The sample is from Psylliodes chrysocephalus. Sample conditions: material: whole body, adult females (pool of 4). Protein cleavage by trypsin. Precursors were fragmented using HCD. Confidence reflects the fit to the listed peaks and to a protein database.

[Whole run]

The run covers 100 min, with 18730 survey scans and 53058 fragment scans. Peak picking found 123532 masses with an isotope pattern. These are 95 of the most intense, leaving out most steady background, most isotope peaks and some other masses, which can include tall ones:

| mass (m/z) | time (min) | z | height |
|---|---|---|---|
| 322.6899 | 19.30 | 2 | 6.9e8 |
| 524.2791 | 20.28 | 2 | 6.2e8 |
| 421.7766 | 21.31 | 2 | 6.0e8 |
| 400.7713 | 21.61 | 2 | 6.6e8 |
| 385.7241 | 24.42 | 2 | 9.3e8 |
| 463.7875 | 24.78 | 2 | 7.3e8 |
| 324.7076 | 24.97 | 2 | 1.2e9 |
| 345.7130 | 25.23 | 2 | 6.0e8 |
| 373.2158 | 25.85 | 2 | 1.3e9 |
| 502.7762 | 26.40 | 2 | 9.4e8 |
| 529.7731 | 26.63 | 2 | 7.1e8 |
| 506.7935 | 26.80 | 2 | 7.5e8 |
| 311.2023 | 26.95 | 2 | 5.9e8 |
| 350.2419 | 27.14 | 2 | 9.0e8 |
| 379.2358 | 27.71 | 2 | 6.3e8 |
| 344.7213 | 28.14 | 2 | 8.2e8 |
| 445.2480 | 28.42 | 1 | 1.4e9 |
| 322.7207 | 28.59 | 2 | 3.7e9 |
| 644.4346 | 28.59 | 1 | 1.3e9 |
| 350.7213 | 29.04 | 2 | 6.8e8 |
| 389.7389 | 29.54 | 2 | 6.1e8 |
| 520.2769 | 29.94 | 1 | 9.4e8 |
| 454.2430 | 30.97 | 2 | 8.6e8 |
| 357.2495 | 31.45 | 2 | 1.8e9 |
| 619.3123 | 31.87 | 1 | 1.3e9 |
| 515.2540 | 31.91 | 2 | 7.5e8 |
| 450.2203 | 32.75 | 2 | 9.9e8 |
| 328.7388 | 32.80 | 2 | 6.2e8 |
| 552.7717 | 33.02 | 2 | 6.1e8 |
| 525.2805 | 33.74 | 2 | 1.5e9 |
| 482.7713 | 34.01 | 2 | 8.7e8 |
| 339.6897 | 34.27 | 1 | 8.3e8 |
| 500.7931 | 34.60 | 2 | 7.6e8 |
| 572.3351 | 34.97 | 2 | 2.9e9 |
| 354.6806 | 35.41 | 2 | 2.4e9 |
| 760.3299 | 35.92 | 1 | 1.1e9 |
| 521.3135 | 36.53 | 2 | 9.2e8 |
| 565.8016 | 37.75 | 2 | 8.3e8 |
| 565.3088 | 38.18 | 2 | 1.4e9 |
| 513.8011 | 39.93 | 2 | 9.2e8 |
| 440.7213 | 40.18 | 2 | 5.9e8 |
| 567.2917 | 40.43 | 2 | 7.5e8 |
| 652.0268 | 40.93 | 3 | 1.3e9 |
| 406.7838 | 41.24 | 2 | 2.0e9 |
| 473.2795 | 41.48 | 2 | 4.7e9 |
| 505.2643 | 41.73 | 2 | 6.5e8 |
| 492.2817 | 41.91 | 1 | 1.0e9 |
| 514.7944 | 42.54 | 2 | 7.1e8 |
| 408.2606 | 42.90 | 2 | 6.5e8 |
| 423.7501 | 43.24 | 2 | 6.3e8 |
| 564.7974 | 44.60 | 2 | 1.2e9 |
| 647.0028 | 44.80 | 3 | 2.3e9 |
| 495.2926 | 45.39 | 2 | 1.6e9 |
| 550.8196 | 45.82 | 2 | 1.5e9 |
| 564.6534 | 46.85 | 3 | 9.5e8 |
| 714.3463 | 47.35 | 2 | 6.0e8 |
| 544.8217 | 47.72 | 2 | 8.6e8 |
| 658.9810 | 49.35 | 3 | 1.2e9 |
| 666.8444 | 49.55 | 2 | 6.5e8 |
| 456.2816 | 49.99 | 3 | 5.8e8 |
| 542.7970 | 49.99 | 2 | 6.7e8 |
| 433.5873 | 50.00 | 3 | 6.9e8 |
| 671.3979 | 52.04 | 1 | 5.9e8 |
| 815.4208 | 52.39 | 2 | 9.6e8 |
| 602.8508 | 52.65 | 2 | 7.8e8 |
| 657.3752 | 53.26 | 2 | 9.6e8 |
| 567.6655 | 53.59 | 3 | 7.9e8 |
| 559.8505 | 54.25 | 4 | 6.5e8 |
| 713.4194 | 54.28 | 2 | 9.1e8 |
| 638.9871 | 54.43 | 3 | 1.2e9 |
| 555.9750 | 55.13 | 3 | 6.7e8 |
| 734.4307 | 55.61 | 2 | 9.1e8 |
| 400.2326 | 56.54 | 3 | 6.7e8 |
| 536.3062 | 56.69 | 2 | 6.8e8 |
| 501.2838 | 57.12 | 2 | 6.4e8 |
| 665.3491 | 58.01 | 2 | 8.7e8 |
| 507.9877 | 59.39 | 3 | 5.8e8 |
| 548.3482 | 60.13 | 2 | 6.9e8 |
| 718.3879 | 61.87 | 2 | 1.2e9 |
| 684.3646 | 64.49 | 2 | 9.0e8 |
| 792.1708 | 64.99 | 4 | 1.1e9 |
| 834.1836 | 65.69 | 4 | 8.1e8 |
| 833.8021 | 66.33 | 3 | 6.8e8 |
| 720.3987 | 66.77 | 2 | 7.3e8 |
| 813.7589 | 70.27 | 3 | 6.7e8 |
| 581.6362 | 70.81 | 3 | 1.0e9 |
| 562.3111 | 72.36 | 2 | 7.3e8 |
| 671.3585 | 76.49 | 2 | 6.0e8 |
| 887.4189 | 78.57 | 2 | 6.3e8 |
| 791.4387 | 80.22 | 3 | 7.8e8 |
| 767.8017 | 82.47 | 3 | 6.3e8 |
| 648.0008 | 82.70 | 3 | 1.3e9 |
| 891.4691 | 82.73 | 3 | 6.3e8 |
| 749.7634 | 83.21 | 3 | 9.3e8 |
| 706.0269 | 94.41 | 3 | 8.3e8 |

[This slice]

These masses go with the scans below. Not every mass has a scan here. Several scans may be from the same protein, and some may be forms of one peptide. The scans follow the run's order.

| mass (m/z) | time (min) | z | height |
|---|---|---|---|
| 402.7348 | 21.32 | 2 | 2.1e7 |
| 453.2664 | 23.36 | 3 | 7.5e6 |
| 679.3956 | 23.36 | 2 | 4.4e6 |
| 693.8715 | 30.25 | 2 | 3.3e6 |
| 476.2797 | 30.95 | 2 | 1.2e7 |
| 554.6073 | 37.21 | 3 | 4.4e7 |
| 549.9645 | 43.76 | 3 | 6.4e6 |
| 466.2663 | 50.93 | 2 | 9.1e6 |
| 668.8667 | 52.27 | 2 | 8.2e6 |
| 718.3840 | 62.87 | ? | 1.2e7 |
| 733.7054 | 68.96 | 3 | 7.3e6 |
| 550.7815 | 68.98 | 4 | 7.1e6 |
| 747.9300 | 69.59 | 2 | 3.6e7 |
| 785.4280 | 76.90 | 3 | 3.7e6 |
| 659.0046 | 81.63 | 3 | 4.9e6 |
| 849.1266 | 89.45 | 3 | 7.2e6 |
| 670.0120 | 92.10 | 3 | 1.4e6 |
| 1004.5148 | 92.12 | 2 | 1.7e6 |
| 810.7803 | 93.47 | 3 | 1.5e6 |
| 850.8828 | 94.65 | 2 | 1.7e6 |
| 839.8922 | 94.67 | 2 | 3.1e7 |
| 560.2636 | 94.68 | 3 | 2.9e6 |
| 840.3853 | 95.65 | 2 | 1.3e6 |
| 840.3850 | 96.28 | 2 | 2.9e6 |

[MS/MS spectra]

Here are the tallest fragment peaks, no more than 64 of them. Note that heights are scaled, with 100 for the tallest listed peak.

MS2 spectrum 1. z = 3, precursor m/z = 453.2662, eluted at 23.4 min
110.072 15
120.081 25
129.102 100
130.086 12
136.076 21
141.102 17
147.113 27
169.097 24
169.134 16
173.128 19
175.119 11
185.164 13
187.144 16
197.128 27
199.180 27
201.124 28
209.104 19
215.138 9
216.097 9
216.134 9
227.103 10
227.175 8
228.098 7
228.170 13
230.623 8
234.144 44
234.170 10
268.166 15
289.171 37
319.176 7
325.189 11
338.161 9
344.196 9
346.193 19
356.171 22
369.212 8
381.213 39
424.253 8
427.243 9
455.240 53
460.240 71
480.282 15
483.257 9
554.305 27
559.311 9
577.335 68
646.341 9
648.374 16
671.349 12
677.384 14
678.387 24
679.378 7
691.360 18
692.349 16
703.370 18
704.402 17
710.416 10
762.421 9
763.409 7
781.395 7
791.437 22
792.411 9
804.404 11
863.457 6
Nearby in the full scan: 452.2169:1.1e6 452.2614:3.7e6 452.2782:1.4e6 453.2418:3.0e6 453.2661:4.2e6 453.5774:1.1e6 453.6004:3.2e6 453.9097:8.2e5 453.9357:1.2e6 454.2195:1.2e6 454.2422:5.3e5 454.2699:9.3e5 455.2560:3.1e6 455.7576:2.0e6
Likeliest peptide: VKPAVTNAPVFSK, 99%
Protein: Isopentenyl diphosphate synthase (ids2, A0A140AZ57)
Explained peaks: {"immonium F": 120.081, "y(1)-H2O+": 129.102, "y(1)-NH3+": 130.086, "y(1)+": 147.113, "y(2)-H2O+": 216.134, "b(2)+": 228.170, "y(2)+": 234.144, "internal PAV": 268.166, "y(5)++": 289.171, "internal PVF": 344.196, "internal PAVT": 369.212, "y(3)+": 381.213, "y(4)+": 480.282, "internal PAVTN": 483.257, "y(5)+": 577.335, "y(6)+": 648.374, "b(7)+": 710.416, "y(7)+": 762.421, "y(8)+": 863.457}

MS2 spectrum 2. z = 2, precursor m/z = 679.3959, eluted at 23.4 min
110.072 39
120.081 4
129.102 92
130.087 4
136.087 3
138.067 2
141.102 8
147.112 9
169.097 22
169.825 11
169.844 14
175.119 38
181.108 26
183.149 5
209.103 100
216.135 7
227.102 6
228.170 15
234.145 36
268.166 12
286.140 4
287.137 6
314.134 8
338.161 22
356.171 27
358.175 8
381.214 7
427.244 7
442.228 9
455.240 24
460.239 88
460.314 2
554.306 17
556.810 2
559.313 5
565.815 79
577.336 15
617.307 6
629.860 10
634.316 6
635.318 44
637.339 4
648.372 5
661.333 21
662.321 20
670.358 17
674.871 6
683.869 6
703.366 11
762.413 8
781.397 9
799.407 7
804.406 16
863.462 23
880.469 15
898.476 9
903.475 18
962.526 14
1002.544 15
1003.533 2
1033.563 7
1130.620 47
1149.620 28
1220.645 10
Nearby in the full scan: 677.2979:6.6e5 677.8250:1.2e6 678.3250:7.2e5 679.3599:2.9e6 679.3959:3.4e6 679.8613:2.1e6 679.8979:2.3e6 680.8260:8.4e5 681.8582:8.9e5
The same neutral mass as scan 1, in a different charge state and at about the same time. Recurring here: that scan's b(2)+, y(1)+, y(2)+, y(3)+, y(5)+, y(6)+, y(7)+ and y(8)+.
Likeliest peptide: VKPAVTNAPVFSK, 99%
Protein: Isopentenyl diphosphate synthase (ids2, A0A140AZ57)
Explained peaks: {"immonium F": 120.081, "y(1)-H2O+": 129.102, "y(1)-NH3+": 130.087, "y(1)+": 147.112, "y(2)-H2O+": 216.135, "b(2)+": 228.170, "y(2)+": 234.145, "internal PAV": 268.166, "internal TNA": 287.137, "y(3)+": 381.214, "y(11)-H2O++": 556.810, "y(11)++": 565.815, "y(5)+": 577.336, "y(12)++": 629.860, "y(6)+": 648.372, "y(7)+": 762.413, "y(8)+": 863.462, "y(9)+": 962.526, "y(10)+": 1033.563, "y(11)+": 1130.620}
Likely also present: HAFVVTGSVPESK [z=2] - b(2)+ 209.103, b(3)+ 356.171, b(4)+ 455.240, y(4)+ 460.239, b(5)+ 554.306, y(7)+ 703.366, b(8)+ 799.407, y(8)+ 804.406, b(9)+ 898.476, y(9)+ 903.475, y(10)+ 1002.544, y(11)+ 1149.620, y(12)+ 1220.645

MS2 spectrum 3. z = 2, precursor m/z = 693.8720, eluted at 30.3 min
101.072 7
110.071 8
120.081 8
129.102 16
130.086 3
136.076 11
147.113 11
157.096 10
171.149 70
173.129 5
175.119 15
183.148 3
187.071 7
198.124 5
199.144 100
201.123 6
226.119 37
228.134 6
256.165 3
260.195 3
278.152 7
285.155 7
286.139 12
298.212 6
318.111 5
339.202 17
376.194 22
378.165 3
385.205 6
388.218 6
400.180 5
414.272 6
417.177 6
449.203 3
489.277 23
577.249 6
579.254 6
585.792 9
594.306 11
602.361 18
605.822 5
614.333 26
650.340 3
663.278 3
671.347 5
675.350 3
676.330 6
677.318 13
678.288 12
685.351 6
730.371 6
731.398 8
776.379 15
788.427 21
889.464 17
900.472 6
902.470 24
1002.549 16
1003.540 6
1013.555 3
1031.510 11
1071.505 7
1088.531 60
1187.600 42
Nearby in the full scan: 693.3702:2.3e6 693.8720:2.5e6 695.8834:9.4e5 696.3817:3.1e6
Likeliest peptide: VVVGENGEILSNR at M+1, 99%
Protein: Indole-3-acetaldehyde oxidase (PSYICH_LOCUS9388, A0A9P0D117)
Explained peaks: {"internal VG-CO": 129.102, "internal VG": 157.096, "a(2)+": 171.149, "internal LS-CO": 173.129, "y(1)+": 175.119, "internal GE": 187.071, "b(2)+": 199.144, "internal LS": 201.123, "internal VVG": 256.165, "internal VGE": 286.139, "b(3)+": 298.212, "y(3)+": 376.194, "internal VVGE": 385.205, "internal VGEN": 400.180, "y(4)+": 489.277, "y(11)-NH3++": 585.792, "y(11)++": 594.306, "y(5)+": 602.361, "y(6)+": 731.398, "y(7)+": 788.427, "y(8)+": 902.470, "y(9)+": 1031.510, "y(10)-NH3+": 1071.505, "y(10)+": 1088.531, "y(11)+": 1187.600}

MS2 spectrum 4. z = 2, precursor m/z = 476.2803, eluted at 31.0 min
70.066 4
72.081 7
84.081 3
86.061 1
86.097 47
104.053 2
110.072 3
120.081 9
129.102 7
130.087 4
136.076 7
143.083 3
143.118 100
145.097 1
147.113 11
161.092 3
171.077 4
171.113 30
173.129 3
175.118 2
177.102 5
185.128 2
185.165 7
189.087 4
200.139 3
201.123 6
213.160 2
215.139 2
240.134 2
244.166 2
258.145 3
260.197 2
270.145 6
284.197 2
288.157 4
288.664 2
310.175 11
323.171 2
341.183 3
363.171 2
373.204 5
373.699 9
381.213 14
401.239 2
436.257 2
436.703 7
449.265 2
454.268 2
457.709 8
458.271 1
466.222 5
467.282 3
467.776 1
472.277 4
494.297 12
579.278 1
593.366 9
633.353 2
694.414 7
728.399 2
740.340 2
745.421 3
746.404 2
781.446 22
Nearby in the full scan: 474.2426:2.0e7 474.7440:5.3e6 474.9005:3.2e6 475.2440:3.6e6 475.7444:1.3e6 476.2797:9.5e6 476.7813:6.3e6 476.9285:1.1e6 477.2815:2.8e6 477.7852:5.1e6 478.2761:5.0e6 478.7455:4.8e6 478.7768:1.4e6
Likeliest peptide: GLSTVIAYK, 99%
Protein: Isopentenyl diphosphate synthase (ids2, A0A140AZ57)
Explained peaks: {"immonium V": 72.081, "immonium K-NH3": 84.081, "immonium L/I": 86.097, "y(1)-H2O+": 129.102, "y(1)-NH3+": 130.087, "immonium Y": 136.076, "a(2)+": 143.118, "y(1)+": 147.113, "internal ST-CO": 161.092, "internal ST-H2O": 171.077, "b(2)+": 171.113, "internal LS-CO": 173.129, "internal IA": 185.128, "internal VI-CO": 185.165, "internal ST": 189.087, "internal LS": 201.123, "internal VI": 213.160, "b(3)-H2O+": 240.134, "b(3)+": 258.145, "internal STV-H2O": 270.145, "internal VIA": 284.197, "internal STV": 288.157, "y(2)+": 310.175, "b(4)-H2O+": 341.183, "y(3)+": 381.213, "internal LSTV": 401.239, "y(4)+": 494.297, "y(5)+": 593.366, "y(6)+": 694.414, "y(7)+": 781.446}

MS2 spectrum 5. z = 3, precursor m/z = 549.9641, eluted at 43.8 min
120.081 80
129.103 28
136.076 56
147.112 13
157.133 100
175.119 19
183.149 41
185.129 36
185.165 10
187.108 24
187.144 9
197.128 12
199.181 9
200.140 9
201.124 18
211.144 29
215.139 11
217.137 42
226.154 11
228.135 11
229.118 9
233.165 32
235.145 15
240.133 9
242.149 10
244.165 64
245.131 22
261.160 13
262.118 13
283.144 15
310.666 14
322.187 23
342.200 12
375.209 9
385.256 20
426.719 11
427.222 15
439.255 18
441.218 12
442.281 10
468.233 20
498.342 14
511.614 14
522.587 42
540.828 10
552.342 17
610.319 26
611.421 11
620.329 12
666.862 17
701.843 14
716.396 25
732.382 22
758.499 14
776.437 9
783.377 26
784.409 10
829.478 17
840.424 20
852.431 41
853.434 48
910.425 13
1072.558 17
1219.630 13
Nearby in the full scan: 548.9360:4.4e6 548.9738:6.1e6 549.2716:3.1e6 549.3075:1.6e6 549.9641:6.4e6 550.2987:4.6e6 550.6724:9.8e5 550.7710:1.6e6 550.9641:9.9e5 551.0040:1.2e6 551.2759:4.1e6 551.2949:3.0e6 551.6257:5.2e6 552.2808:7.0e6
Likeliest peptide: AIMLFNELSEQKPK, 99%
Protein: Indole-3-acetaldehyde oxidase (PSYICH_LOCUS9388, A0A9P0D117)
Explained peaks: {"immonium F": 120.081, "y(1)-H2O+": 129.103, "y(1)+": 147.112, "a(2)+": 157.133, "b(2)+": 185.129, "y(2)-H2O+": 226.154, "y(4)-NH3++": 242.149, "y(2)+": 244.165, "y(10)++": 610.319, "y(11)++": 666.862, "y(6)+": 716.396, "y(12)++": 732.382, "y(7)+": 829.478, "y(9)+": 1072.558, "y(10)+": 1219.630}

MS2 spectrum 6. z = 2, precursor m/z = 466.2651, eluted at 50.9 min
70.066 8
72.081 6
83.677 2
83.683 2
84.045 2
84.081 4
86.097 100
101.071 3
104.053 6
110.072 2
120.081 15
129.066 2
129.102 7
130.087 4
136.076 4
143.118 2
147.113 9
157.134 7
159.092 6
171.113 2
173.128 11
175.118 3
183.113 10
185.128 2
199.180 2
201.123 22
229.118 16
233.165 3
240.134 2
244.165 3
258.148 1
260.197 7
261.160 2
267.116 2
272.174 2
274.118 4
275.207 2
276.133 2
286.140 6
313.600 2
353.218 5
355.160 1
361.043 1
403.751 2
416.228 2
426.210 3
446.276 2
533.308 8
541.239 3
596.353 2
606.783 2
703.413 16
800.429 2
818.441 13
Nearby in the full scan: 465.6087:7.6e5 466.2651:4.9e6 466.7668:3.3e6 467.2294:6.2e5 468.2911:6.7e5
Likeliest peptide: LDGLSWIK, 99%
Protein: Indole-3-acetaldehyde oxidase (PSYICH_LOCUS9388, A0A9P0D117)
Explained peaks: {"immonium K-NH3": 84.081, "immonium L/I": 86.097, "y(1)-H2O+": 129.102, "y(1)-NH3+": 130.087, "internal GL-CO": 143.118, "y(1)+": 147.113, "immonium W": 159.092, "internal GL": 171.113, "a(2)+": 201.123, "b(2)+": 229.118, "a(3)+": 258.148, "y(2)+": 260.197, "internal SW": 274.118, "b(3)+": 286.140, "y(3)+": 446.276, "y(4)+": 533.308, "y(6)+": 703.413, "y(7)-H2O+": 800.429, "y(7)+": 818.441}

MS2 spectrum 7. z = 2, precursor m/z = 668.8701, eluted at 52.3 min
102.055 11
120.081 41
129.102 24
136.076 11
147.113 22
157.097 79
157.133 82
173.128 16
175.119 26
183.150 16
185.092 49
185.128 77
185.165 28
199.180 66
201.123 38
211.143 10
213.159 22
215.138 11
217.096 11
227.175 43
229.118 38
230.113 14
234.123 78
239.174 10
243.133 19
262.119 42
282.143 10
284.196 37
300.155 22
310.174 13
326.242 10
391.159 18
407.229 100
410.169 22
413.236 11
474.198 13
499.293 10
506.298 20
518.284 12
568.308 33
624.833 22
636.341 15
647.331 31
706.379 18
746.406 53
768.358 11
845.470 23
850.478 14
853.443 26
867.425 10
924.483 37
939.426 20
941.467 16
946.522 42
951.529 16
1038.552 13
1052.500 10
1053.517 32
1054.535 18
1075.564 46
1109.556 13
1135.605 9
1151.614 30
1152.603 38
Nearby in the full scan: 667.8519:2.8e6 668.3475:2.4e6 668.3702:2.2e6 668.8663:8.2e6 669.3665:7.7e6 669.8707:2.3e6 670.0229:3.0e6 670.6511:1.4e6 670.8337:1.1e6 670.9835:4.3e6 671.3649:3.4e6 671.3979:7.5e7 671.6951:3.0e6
Likeliest peptide: LSPSTTLNSFLR at M+1, 90%
Protein: Indole-3-acetaldehyde oxidase (PSYICH_LOCUS9388, A0A9P0D117)
Explained peaks: {"immonium F": 120.081, "a(2)+": 173.128, "y(1)+": 175.119, "b(2)+": 201.123, "y(10)++": 568.308, "y(5)+": 636.341, "y(7)+": 850.478, "y(8)+": 951.529, "y(9)+": 1038.552, "y(10)+": 1135.605}

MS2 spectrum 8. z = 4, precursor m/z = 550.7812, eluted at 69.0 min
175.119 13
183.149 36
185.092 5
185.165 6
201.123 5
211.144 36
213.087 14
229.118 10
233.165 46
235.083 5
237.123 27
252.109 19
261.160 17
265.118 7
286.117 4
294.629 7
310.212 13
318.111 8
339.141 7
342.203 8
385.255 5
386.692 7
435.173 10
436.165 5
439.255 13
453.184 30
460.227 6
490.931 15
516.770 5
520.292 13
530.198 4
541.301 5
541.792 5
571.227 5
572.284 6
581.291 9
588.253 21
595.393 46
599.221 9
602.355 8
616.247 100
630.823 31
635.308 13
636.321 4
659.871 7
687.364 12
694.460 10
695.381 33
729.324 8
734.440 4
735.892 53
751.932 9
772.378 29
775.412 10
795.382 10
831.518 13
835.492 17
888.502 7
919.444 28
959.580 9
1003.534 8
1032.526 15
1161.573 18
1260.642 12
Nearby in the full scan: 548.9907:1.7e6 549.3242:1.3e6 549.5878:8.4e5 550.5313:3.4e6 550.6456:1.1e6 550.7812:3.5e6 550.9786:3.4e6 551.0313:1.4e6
Likeliest peptide: NHSNYIPLVELFHDTIMR at M+1, 90%
Protein: a variant or close relative of Isopentenyl diphosphate synthase (ids2, A0A140AZ57)
Explained peaks: {"y(1)+": 175.119, "internal IP-CO": 183.149, "internal VE-CO": 201.123, "internal IP": 211.144, "internal VE": 229.118, "b(2)-NH3+": 235.083, "b(2)+": 252.109, "internal PLV": 310.212, "b(3)+": 339.141, "internal LVE": 342.203, "y(6)++": 386.692, "b(4)-H2O+": 435.173, "internal PLVE": 439.255, "b(4)+": 453.184, "y(7)++": 460.227, "y(12)+++": 490.931, "y(8)++": 516.770, "y(4)+": 520.292, "y(9)-H2O++": 572.284, "y(9)++": 581.291, "a(5)+": 588.253, "b(5)-NH3+": 599.221, "b(5)+": 616.247, "y(10)++": 630.823, "y(11)++": 687.364, "y(12)++": 735.892, "y(6)+": 772.378, "y(7)+": 919.444, "y(8)+": 1032.526, "y(9)+": 1161.573, "y(10)+": 1260.642}
Likely also present: FLADMIQHVPLPLR [z=3] - b(2)+ 261.160, y(3)+ 385.255, y(5)+ 595.393, y(6)+ 694.460, y(7)+ 831.518, y(8)+ 959.580

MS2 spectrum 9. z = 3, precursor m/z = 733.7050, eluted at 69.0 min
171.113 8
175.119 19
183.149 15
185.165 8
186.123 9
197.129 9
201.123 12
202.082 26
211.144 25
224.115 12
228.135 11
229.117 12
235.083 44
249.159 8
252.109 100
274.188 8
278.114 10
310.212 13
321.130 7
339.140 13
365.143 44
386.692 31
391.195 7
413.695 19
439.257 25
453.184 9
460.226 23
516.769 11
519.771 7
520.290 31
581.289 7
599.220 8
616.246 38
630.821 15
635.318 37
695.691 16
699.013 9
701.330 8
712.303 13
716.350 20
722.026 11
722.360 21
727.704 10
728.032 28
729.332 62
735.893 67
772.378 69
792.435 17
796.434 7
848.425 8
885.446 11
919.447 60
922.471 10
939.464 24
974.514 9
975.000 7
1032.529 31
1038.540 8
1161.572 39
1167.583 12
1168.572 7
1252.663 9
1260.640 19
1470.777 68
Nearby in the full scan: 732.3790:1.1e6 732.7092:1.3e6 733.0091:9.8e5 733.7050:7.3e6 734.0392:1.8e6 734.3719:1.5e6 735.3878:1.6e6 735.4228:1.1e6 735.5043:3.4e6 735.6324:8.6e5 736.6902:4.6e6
Likeliest peptide: NHSNYIPLVELFHDTIMR, 99%
Protein: a variant or close relative of Isopentenyl diphosphate synthase (ids2, A0A140AZ57)
Explained peaks: {"y(1)+": 175.119, "internal IP-CO": 183.149, "internal VE-CO": 201.123, "internal SN": 202.082, "internal IP": 211.144, "a(2)+": 224.115, "internal VE": 229.117, "b(2)-NH3+": 235.083, "b(2)+": 252.109, "internal NY": 278.114, "internal PLV": 310.212, "b(3)-H2O+": 321.130, "b(3)+": 339.140, "internal SNY": 365.143, "y(6)++": 386.692, "internal NYI": 391.195, "b(7)++": 413.695, "internal PLVE": 439.257, "b(4)+": 453.184, "y(7)++": 460.226, "y(8)++": 516.769, "b(9)++": 519.771, "y(4)+": 520.290, "y(9)++": 581.289, "b(5)-NH3+": 599.220, "b(5)+": 616.246, "y(10)++": 630.821, "y(5)+": 635.318, "y(17)+++": 695.691, "b(6)-NH3+": 712.303, "precursor-H2O+++": 727.704, "precursor-NH3+++": 728.032, "b(6)+": 729.332, "y(12)++": 735.893, "y(6)+": 772.378, "y(13)++": 792.435, "y(7)+": 919.447, "y(15)-NH3++": 922.471, "b(8)+": 939.464, "y(8)+": 1032.529, "b(9)+": 1038.540, "y(9)+": 1161.572, "b(10)+": 1167.583, "y(10)+": 1260.640, "y(12)+": 1470.777}

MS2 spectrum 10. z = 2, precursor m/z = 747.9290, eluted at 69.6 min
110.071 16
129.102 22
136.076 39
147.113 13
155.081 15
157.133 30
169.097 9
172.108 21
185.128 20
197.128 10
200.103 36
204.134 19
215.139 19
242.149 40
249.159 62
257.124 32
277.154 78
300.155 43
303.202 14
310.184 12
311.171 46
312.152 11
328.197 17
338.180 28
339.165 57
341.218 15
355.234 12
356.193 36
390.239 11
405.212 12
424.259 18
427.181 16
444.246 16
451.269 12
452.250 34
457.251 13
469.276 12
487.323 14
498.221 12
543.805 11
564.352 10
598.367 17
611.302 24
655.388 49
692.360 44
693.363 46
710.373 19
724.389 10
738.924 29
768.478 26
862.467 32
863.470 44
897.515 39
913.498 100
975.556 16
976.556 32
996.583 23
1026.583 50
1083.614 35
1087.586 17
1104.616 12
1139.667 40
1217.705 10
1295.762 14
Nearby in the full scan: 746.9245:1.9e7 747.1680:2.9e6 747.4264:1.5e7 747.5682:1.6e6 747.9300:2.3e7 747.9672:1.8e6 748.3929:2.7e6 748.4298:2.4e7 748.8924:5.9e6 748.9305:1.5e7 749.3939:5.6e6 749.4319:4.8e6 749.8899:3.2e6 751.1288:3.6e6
Likeliest peptide: LYIQLGLPATFEK at M+2, 99%
Protein: Isopentenyl diphosphate synthase (ids2, A0A140AZ57)
Explained peaks: {"y(1)-H2O+": 129.102, "immonium Y": 136.076, "y(1)+": 147.113, "a(2)+": 249.159, "b(2)+": 277.154, "b(3)+": 390.239, "y(3)-H2O+": 405.212, "y(6)+": 692.360, "y(6)+ M+1": 693.363, "y(8)+": 862.467, "y(8)+ M+1": 863.470, "y(9)+": 975.556, "y(9)+ M+1": 976.556}

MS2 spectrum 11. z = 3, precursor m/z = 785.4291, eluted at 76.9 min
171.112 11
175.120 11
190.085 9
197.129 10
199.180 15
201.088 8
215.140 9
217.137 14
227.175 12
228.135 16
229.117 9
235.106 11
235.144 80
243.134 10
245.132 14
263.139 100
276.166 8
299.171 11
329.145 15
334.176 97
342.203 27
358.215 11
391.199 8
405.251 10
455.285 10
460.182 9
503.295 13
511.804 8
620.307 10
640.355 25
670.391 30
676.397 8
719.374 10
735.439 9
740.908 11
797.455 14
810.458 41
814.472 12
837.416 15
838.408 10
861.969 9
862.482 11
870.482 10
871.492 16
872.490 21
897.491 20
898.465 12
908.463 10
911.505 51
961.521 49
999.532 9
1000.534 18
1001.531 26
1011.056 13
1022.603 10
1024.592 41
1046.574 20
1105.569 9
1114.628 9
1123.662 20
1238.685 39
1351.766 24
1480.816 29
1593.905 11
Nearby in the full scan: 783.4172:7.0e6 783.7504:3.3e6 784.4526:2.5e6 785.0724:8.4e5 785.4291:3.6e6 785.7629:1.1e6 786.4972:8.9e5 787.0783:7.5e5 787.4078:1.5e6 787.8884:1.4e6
Likeliest peptide: VYAVGAAEIELDVLTGLHQVTR, 99%
Protein: Indole-3-acetaldehyde oxidase (PSYICH_LOCUS9388, A0A9P0D117)
Explained peaks: {"internal AV": 171.112, "y(1)+": 175.120, "internal LT-H2O": 197.129, "internal AE": 201.088, "internal LT": 215.140, "internal QV": 228.135, "internal LD": 229.117, "internal YA": 235.106, "a(2)+": 235.144, "internal EI": 243.134, "b(2)-H2O+": 245.132, "b(2)+": 263.139, "y(2)+": 276.166, "internal AVGA": 299.171, "internal GAAE": 329.145, "b(3)+": 334.176, "internal YAVG": 391.199, "y(4)+": 503.295, "y(5)+": 640.355, "y(12)++": 676.397, "y(13)++": 740.908, "y(14)++": 797.455, "y(7)+": 810.458, "y(15)++": 861.969, "y(16)++": 897.491, "y(8)+": 911.505, "y(18)++": 961.521, "y(19)++": 1011.056, "y(9)+": 1024.592, "y(20)++": 1046.574, "y(10)+": 1123.662, "y(11)+": 1238.685, "y(12)+": 1351.766, "y(13)+": 1480.816, "y(14)+": 1593.905}

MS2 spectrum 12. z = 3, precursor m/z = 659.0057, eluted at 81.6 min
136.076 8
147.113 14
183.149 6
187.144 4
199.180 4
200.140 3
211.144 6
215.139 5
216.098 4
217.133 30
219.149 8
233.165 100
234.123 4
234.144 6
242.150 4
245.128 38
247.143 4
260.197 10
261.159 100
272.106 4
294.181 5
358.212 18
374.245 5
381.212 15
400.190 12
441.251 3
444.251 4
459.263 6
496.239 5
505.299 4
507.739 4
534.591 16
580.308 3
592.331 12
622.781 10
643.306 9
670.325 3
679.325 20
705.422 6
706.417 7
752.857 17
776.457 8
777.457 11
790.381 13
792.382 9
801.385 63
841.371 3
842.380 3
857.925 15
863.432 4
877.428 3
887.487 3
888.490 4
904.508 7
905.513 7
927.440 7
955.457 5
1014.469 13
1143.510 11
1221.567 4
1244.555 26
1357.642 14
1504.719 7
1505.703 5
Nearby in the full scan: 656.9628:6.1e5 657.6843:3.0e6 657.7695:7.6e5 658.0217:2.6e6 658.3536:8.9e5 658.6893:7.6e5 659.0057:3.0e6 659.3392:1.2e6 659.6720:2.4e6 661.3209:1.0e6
Likeliest peptide: IFLPFLTESHFFDSFK, 99%
Protein: Indole-3-acetaldehyde oxidase (PSYICH_LOCUS9388, A0A9P0D117)
Explained peaks: {"y(1)+": 147.113, "internal LP-CO": 183.149, "internal LT-CO": 187.144, "internal LP": 211.144, "internal LT": 215.139, "internal PF-CO": 217.133, "a(2)+": 233.165, "internal PF": 245.128, "b(2)+": 261.159, "y(2)+": 294.181, "internal FLP": 358.212, "b(3)+": 374.245, "y(3)+": 381.212, "internal PFLT": 459.263, "y(4)+": 496.239, "y(8)++": 507.739, "y(13)+++": 534.591, "y(10)++": 622.781, "y(5)+": 643.306, "y(11)-H2O++": 670.325, "y(11)++": 679.325, "y(12)++": 752.857, "y(6)+": 790.381, "y(13)-H2O++": 792.382, "y(13)++": 801.385, "y(14)++": 857.925, "y(7)+": 927.440, "y(8)+": 1014.469, "y(9)+": 1143.510, "y(10)+": 1244.555, "y(11)+": 1357.642, "y(12)+": 1504.719}

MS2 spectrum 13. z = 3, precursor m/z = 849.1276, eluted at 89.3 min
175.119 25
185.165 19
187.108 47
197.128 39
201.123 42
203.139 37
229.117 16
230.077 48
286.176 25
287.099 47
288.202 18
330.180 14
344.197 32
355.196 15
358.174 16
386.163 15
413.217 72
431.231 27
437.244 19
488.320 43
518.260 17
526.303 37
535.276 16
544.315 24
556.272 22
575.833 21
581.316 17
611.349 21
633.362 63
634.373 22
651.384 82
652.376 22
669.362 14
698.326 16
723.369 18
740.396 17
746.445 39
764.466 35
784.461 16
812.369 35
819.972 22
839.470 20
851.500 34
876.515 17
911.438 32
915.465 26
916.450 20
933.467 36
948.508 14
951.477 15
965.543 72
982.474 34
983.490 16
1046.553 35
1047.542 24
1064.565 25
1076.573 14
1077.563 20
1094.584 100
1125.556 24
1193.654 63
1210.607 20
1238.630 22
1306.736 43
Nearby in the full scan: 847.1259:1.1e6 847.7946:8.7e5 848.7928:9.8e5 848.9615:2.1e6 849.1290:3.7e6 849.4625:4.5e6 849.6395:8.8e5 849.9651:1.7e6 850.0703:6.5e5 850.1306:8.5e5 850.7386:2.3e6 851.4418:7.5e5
Likeliest peptide: NDGVGLLAVNDGILVENSIYSILR at M+1, 99%
Protein: a variant or close relative of Isopentenyl diphosphate synthase (ids2, A0A140AZ57)
Explained peaks: {"y(1)+": 175.119, "internal SI": 201.123, "internal VE": 229.117, "b(2)+": 230.077, "b(3)+": 287.099, "y(2)+": 288.202, "a(4)+": 358.174, "b(4)+": 386.163, "y(4)+": 488.320, "b(6)+": 556.272, "y(5)+": 651.384, "b(7)+": 669.362, "b(8)-NH3+": 723.369, "b(8)+": 740.396, "y(6)+": 764.466, "b(9)+": 839.470, "y(7)+": 851.500, "y(8)-NH3+": 948.508, "y(8)+": 965.543, "y(9)-H2O+": 1076.573, "y(9)-NH3+": 1077.563, "y(9)+": 1094.584, "b(12)+": 1125.556, "y(10)+": 1193.654, "b(13)+": 1238.630, "y(11)+": 1306.736}

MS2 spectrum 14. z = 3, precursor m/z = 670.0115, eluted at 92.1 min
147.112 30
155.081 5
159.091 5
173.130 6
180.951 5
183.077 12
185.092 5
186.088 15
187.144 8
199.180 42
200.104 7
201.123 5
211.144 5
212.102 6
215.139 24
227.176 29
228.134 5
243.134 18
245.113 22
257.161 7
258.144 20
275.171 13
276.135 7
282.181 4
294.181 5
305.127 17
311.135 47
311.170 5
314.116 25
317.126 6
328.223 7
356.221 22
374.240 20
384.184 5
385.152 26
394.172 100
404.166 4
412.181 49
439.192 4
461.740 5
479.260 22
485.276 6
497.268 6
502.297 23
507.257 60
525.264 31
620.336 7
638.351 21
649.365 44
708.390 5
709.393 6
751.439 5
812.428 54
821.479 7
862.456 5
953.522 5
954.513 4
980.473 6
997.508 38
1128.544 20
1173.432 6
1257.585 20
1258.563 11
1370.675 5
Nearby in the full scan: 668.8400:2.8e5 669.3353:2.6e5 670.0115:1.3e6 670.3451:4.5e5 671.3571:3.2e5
Likeliest peptide: [-17.0265]-QAQTILLEMGQYFQVQK, 99%
Protein: Isopentenyl diphosphate synthase (ids2, A0A140AZ57)
Explained peaks: {"y(1)+": 147.112, "a(2)+": 155.081, "b(2)+": 183.077, "internal GQ": 186.088, "internal TI-CO": 187.144, "internal IL-CO": 199.180, "internal AQ": 200.104, "internal TI": 215.139, "internal IL": 227.176, "internal QV": 228.134, "internal LE": 243.134, "y(2)-H2O+": 257.161, "y(2)-NH3+": 258.144, "y(2)+": 275.171, "internal FQ": 276.135, "b(3)+": 311.135, "internal MGQ": 317.126, "internal TIL": 328.223, "y(3)+": 374.240, "a(4)+": 384.184, "b(4)-H2O+": 394.172, "b(4)+": 412.181, "y(4)-NH3+": 485.276, "a(5)+": 497.268, "y(4)+": 502.297, "b(5)-H2O+": 507.257, "b(5)+": 525.264, "b(6)-H2O+": 620.336, "b(6)+": 638.351, "y(5)+": 649.365, "b(7)+": 751.439, "y(6)+": 812.428, "b(8)-H2O+": 862.456, "y(8)-NH3+": 980.473, "y(8)+": 997.508, "y(9)+": 1128.544, "y(10)+": 1257.585, "y(11)+": 1370.675}

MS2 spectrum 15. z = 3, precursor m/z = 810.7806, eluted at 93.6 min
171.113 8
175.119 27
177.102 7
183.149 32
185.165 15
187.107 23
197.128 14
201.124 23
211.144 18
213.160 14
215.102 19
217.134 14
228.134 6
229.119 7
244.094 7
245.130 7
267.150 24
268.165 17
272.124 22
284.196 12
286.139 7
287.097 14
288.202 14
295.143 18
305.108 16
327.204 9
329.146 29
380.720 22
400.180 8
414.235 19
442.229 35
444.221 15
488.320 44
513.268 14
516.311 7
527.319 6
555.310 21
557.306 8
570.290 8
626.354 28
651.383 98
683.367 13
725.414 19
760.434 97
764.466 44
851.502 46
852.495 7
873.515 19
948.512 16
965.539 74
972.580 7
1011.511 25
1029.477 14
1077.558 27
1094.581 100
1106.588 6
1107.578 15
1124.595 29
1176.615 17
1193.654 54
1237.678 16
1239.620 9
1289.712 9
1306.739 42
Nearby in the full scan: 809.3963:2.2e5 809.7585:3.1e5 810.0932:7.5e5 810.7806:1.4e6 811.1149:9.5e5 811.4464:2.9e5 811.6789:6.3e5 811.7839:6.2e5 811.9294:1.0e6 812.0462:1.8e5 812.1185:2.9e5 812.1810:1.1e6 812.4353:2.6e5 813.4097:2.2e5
Likeliest peptide: DGVGLLAVNDGILVENSIYSILR, 99%
Protein: a variant or close relative of Isopentenyl diphosphate synthase (ids2, A0A140AZ57)
Explained peaks: {"internal GL": 171.113, "y(1)+": 175.119, "internal LV-CO": 185.165, "internal SI": 201.124, "internal LV": 213.160, "internal VE": 229.119, "internal EN": 244.094, "b(3)+": 272.124, "internal GLL": 284.196, "internal DGI": 286.139, "internal NDG": 287.097, "y(2)+": 288.202, "internal GVGL": 327.204, "b(4)+": 329.146, "internal AVND": 400.180, "a(5)+": 414.235, "b(5)+": 442.229, "y(4)+": 488.320, "a(6)+": 527.319, "b(6)+": 555.310, "b(7)+": 626.354, "y(5)+": 651.383, "b(8)+": 725.414, "y(6)+": 764.466, "y(7)+": 851.502, "y(8)-NH3+": 948.512, "y(8)+": 965.539, "b(11)+": 1011.511, "y(9)-NH3+": 1077.558, "y(9)+": 1094.581, "b(12)-H2O+": 1106.588, "b(12)-NH3+": 1107.578, "b(12)+": 1124.595, "y(10)-NH3+": 1176.615, "y(10)+": 1193.654, "b(13)+": 1237.678, "y(11)-NH3+": 1289.712, "y(11)+": 1306.739}

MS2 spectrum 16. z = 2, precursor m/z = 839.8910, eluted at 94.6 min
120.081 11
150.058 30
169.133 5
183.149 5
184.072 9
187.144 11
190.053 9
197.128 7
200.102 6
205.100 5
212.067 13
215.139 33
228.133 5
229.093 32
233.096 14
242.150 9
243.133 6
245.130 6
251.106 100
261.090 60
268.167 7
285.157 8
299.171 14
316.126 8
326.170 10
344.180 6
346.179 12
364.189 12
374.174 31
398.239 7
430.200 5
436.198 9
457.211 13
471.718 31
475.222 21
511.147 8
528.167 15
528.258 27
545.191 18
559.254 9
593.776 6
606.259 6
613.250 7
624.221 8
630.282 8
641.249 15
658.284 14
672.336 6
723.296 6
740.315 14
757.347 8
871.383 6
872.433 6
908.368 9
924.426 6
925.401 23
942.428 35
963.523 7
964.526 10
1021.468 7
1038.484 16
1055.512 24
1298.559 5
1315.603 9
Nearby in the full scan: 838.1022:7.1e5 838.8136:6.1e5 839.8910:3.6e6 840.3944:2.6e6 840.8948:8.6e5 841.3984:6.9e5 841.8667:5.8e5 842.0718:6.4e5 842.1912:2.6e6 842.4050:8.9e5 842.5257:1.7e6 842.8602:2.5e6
Likeliest peptide: NNSNDIVNAIMELTM, 99%
Protein: NAC-A/B domain-containing protein (PSYICH_LOCUS14894, A0A9P0D4W3)
Explained peaks: {"y(1)+": 150.058, "internal LT-CO": 187.144, "internal LT-H2O": 197.128, "b(2)-NH3+": 212.067, "internal LT": 215.139, "b(2)+": 229.093, "y(2)-H2O+": 233.096, "internal EL": 243.133, "internal IM": 245.130, "y(2)+": 251.106, "internal ME": 261.090, "internal VNA": 285.157, "internal NAI": 299.171, "b(3)+": 316.126, "internal ELT-H2O": 326.170, "internal ELT": 344.180, "y(3)-H2O+": 346.179, "y(3)+": 364.189, "internal IME": 374.174, "internal IVNA": 398.239, "y(4)-H2O+": 475.222, "b(5)-NH3+": 528.167, "b(5)+": 545.191, "y(5)-H2O+": 606.259, "a(6)+": 630.282, "b(6)-NH3+": 641.249, "b(6)+": 658.284, "b(7)-NH3+": 740.315, "b(7)+": 757.347, "b(8)+": 871.383, "b(9)-H2O+": 924.426, "b(9)-NH3+": 925.401, "b(9)+": 942.428, "b(10)-NH3+": 1038.484, "b(10)+": 1055.512, "b(12)-NH3+": 1298.559, "b(12)+": 1315.603}

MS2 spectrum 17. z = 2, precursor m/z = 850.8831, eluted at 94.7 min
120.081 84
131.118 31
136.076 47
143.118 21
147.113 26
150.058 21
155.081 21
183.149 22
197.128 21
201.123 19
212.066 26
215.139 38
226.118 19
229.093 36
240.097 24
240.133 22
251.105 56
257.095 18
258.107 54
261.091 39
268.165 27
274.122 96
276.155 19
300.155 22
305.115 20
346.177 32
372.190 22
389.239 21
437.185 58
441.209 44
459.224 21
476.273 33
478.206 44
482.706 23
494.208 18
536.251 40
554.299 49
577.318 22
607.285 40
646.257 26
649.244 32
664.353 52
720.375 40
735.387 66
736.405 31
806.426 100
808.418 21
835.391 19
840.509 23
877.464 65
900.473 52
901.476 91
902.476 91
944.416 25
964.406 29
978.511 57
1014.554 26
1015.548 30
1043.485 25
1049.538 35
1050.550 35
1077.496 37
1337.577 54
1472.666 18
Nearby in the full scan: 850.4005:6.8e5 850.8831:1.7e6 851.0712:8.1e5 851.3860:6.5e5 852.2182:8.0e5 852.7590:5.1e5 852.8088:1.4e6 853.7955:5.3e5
Likeliest peptide: NNSNDIVNAIMELTM with a sodium ion in place of a proton (+21.982 Da); the site is not settled, 40%
Protein: NAC-A/B domain-containing protein (PSYICH_LOCUS14894, A0A9P0D4W3), if the peptide is right
Explained peaks: {"y(1)+": 150.058, "b(2)-NH3+": 212.066, "b(2)+": 229.093, "y(2)+": 251.105, "y(3)-H2O+": 346.177, "y(5)+": 646.257, "y(8)+": 944.416, "y(9)+": 1043.485, "b(12)+": 1337.577, "y(13)+": 1472.666}

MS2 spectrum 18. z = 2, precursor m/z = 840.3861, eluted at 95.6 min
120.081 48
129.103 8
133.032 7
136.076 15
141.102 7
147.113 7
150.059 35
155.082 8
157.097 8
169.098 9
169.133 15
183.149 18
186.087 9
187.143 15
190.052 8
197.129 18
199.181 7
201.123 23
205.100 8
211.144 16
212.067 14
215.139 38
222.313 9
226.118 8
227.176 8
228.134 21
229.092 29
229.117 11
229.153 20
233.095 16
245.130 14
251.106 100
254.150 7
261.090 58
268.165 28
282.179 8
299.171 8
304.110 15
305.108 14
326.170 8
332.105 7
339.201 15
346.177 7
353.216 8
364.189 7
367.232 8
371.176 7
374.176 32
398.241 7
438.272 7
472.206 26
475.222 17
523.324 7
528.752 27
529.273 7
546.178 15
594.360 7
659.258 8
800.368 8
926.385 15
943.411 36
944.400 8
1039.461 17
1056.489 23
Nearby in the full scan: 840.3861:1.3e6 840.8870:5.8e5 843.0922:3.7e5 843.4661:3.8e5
Compared with scan 16, the neutral mass is about 0.99 Da heavier. Shared peaks include scan 16's b(2)+, y(1)+, y(2)+ and y(3)+. Moved by the same mass: scan 16's b(5)+ to 546.178, b(9)+ to 943.411, b(10)+ to 1056.489.
Likeliest peptide: NNSN[+0.9840]DIVNAIMELTM, 90%
Protein: NAC-A/B domain-containing protein (PSYICH_LOCUS14894, A0A9P0D4W3)
Explained peaks: {"y(1)+": 150.059, "b(2)-NH3+": 212.067, "b(2)+": 229.092, "y(2)-H2O+": 233.095, "y(2)+": 251.106, "internal NAI": 299.171, "y(3)-H2O+": 346.177, "y(3)+": 364.189, "internal IME": 374.176, "internal IVNA": 398.241, "y(4)-H2O+": 475.222, "b(5)+": 546.178, "b(6)+": 659.258, "b(9)-NH3+": 926.385, "b(9)+": 943.411, "b(10)-NH3+": 1039.461, "b(10)+": 1056.489}

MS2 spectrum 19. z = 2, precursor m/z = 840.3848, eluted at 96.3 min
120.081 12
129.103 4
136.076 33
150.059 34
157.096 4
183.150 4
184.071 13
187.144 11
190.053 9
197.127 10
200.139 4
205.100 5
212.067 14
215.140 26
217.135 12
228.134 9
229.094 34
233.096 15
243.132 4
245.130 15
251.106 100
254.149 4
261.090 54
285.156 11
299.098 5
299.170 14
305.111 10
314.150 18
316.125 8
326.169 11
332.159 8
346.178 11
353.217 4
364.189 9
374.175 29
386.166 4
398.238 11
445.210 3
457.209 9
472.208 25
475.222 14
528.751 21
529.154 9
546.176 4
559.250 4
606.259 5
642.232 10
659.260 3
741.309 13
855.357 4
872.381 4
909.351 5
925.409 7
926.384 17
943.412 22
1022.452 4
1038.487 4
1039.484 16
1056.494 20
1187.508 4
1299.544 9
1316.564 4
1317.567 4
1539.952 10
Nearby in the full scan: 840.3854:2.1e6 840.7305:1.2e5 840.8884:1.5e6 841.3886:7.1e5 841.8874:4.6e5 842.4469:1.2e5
The same precursor as scan 18. The peaks in common include scan 18's b(2)+, b(5)+, b(6)+, b(9)+, b(10)+, y(1)+, y(2)+ and y(3)+.
Likeliest peptide: NNSN[+0.9840]DIVNAIMELTM, 95%
Protein: NAC-A/B domain-containing protein (PSYICH_LOCUS14894, A0A9P0D4W3)
Explained peaks: {"y(1)+": 150.059, "internal LT-CO": 187.144, "internal LT-H2O": 197.127, "b(2)-NH3+": 212.067, "internal LT": 215.140, "internal IM-CO": 217.135, "b(2)+": 229.094, "y(2)-H2O+": 233.096, "internal EL": 243.132, "internal IM": 245.130, "y(2)+": 251.106, "internal ME": 261.090, "internal VNA": 285.156, "b(3)-NH3+": 299.098, "internal NAI": 299.170, "b(3)+": 316.125, "y(3)-H2O+": 346.178, "y(3)+": 364.189, "internal IME": 374.175, "internal IVNA": 398.238, "internal AIME": 445.210, "y(4)-H2O+": 475.222, "b(5)-NH3+": 529.154, "b(5)+": 546.176, "y(5)-H2O+": 606.259, "b(6)-NH3+": 642.232, "b(6)+": 659.260, "b(7)-NH3+": 741.309, "b(8)-NH3+": 855.357, "b(8)+": 872.381, "b(9)-H2O+": 925.409, "b(9)-NH3+": 926.384, "b(9)+": 943.412, "b(10)-H2O+": 1038.487, "b(10)-NH3+": 1039.484, "b(10)+": 1056.494, "b(12)-NH3+": 1299.544, "b(12)+": 1316.564, "b(12)+ M+1": 1317.567}

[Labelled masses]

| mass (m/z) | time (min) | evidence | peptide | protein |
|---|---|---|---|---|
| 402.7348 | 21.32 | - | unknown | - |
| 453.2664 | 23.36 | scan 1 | VKPAVTNAPVFSK | ids2 |
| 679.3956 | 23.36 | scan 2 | VKPAVTNAPVFSK | ids2 |
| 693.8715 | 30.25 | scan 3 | VVVGENGEILSNR at M+1 | Indole-3-acetaldehyde oxidase (A0A9P0D117) |
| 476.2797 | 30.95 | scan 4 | GLSTVIAYK | ids2 |
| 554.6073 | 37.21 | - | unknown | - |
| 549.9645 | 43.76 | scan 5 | AIMLFNELSEQKPK | Indole-3-acetaldehyde oxidase (A0A9P0D117) |
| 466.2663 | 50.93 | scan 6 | LDGLSWIK | Indole-3-acetaldehyde oxidase (A0A9P0D117) |
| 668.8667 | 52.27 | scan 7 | LSPSTTLNSFLR at M+1 | Indole-3-acetaldehyde oxidase (A0A9P0D117) |
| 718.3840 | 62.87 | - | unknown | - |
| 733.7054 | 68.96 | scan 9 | NHSNYIPLVELFHDTIMR | a variant or close relative of ids2 |
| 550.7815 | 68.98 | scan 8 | NHSNYIPLVELFHDTIMR at M+1 | a variant or close relative of ids2 |
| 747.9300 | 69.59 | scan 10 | LYIQLGLPATFEK at M+2 | ids2 |
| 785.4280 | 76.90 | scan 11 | VYAVGAAEIELDVLTGLHQVTR | Indole-3-acetaldehyde oxidase (A0A9P0D117) |
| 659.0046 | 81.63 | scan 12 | IFLPFLTESHFFDSFK | Indole-3-acetaldehyde oxidase (A0A9P0D117) |
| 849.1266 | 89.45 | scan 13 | NDGVGLLAVNDGILVENSIYSILR at M+1 | a variant or close relative of ids2 |
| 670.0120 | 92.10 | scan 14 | [-17.0265]-QAQTILLEMGQYFQVQK | ids2 |
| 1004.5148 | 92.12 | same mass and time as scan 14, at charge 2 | [-17.0265]-QAQTILLEMGQYFQVQK | ids2 |
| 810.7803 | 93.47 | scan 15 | DGVGLLAVNDGILVENSIYSILR | a variant or close relative of ids2 |
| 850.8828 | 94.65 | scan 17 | NNSNDIVNAIMELTM, carrying a sodium ion in place of a proton (+21.982 Da) at an undetermined site (only a guess) | NAC-A/B domain-containing protein (A0A9P0D4W3), if the peptide is right |
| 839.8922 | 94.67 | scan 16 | NNSNDIVNAIMELTM | NAC-A/B domain-containing protein (A0A9P0D4W3) |
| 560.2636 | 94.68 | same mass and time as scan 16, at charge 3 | NNSNDIVNAIMELTM | NAC-A/B domain-containing protein (A0A9P0D4W3) |
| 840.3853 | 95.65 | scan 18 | NNSN[+0.9840]DIVNAIMELTM | NAC-A/B domain-containing protein (A0A9P0D4W3) |
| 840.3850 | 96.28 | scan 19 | NNSN[+0.9840]DIVNAIMELTM | NAC-A/B domain-containing protein (A0A9P0D4W3) |

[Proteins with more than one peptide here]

- Scans 1, 2, 4, 8, 9, 10, 13, 14 and 15: 7 peptides of Isopentenyl diphosphate synthase (ids2, A0A140AZ57) or of its close relatives.
- Scans 3, 5, 6, 7, 11 and 12: 6 peptides of Indole-3-acetaldehyde oxidase (PSYICH_LOCUS9388, A0A9P0D117). These scans cover residues 53-64, 237-244, 320-333, 416-431, 1131-1152 and 1188-1200 of its 1294 residues.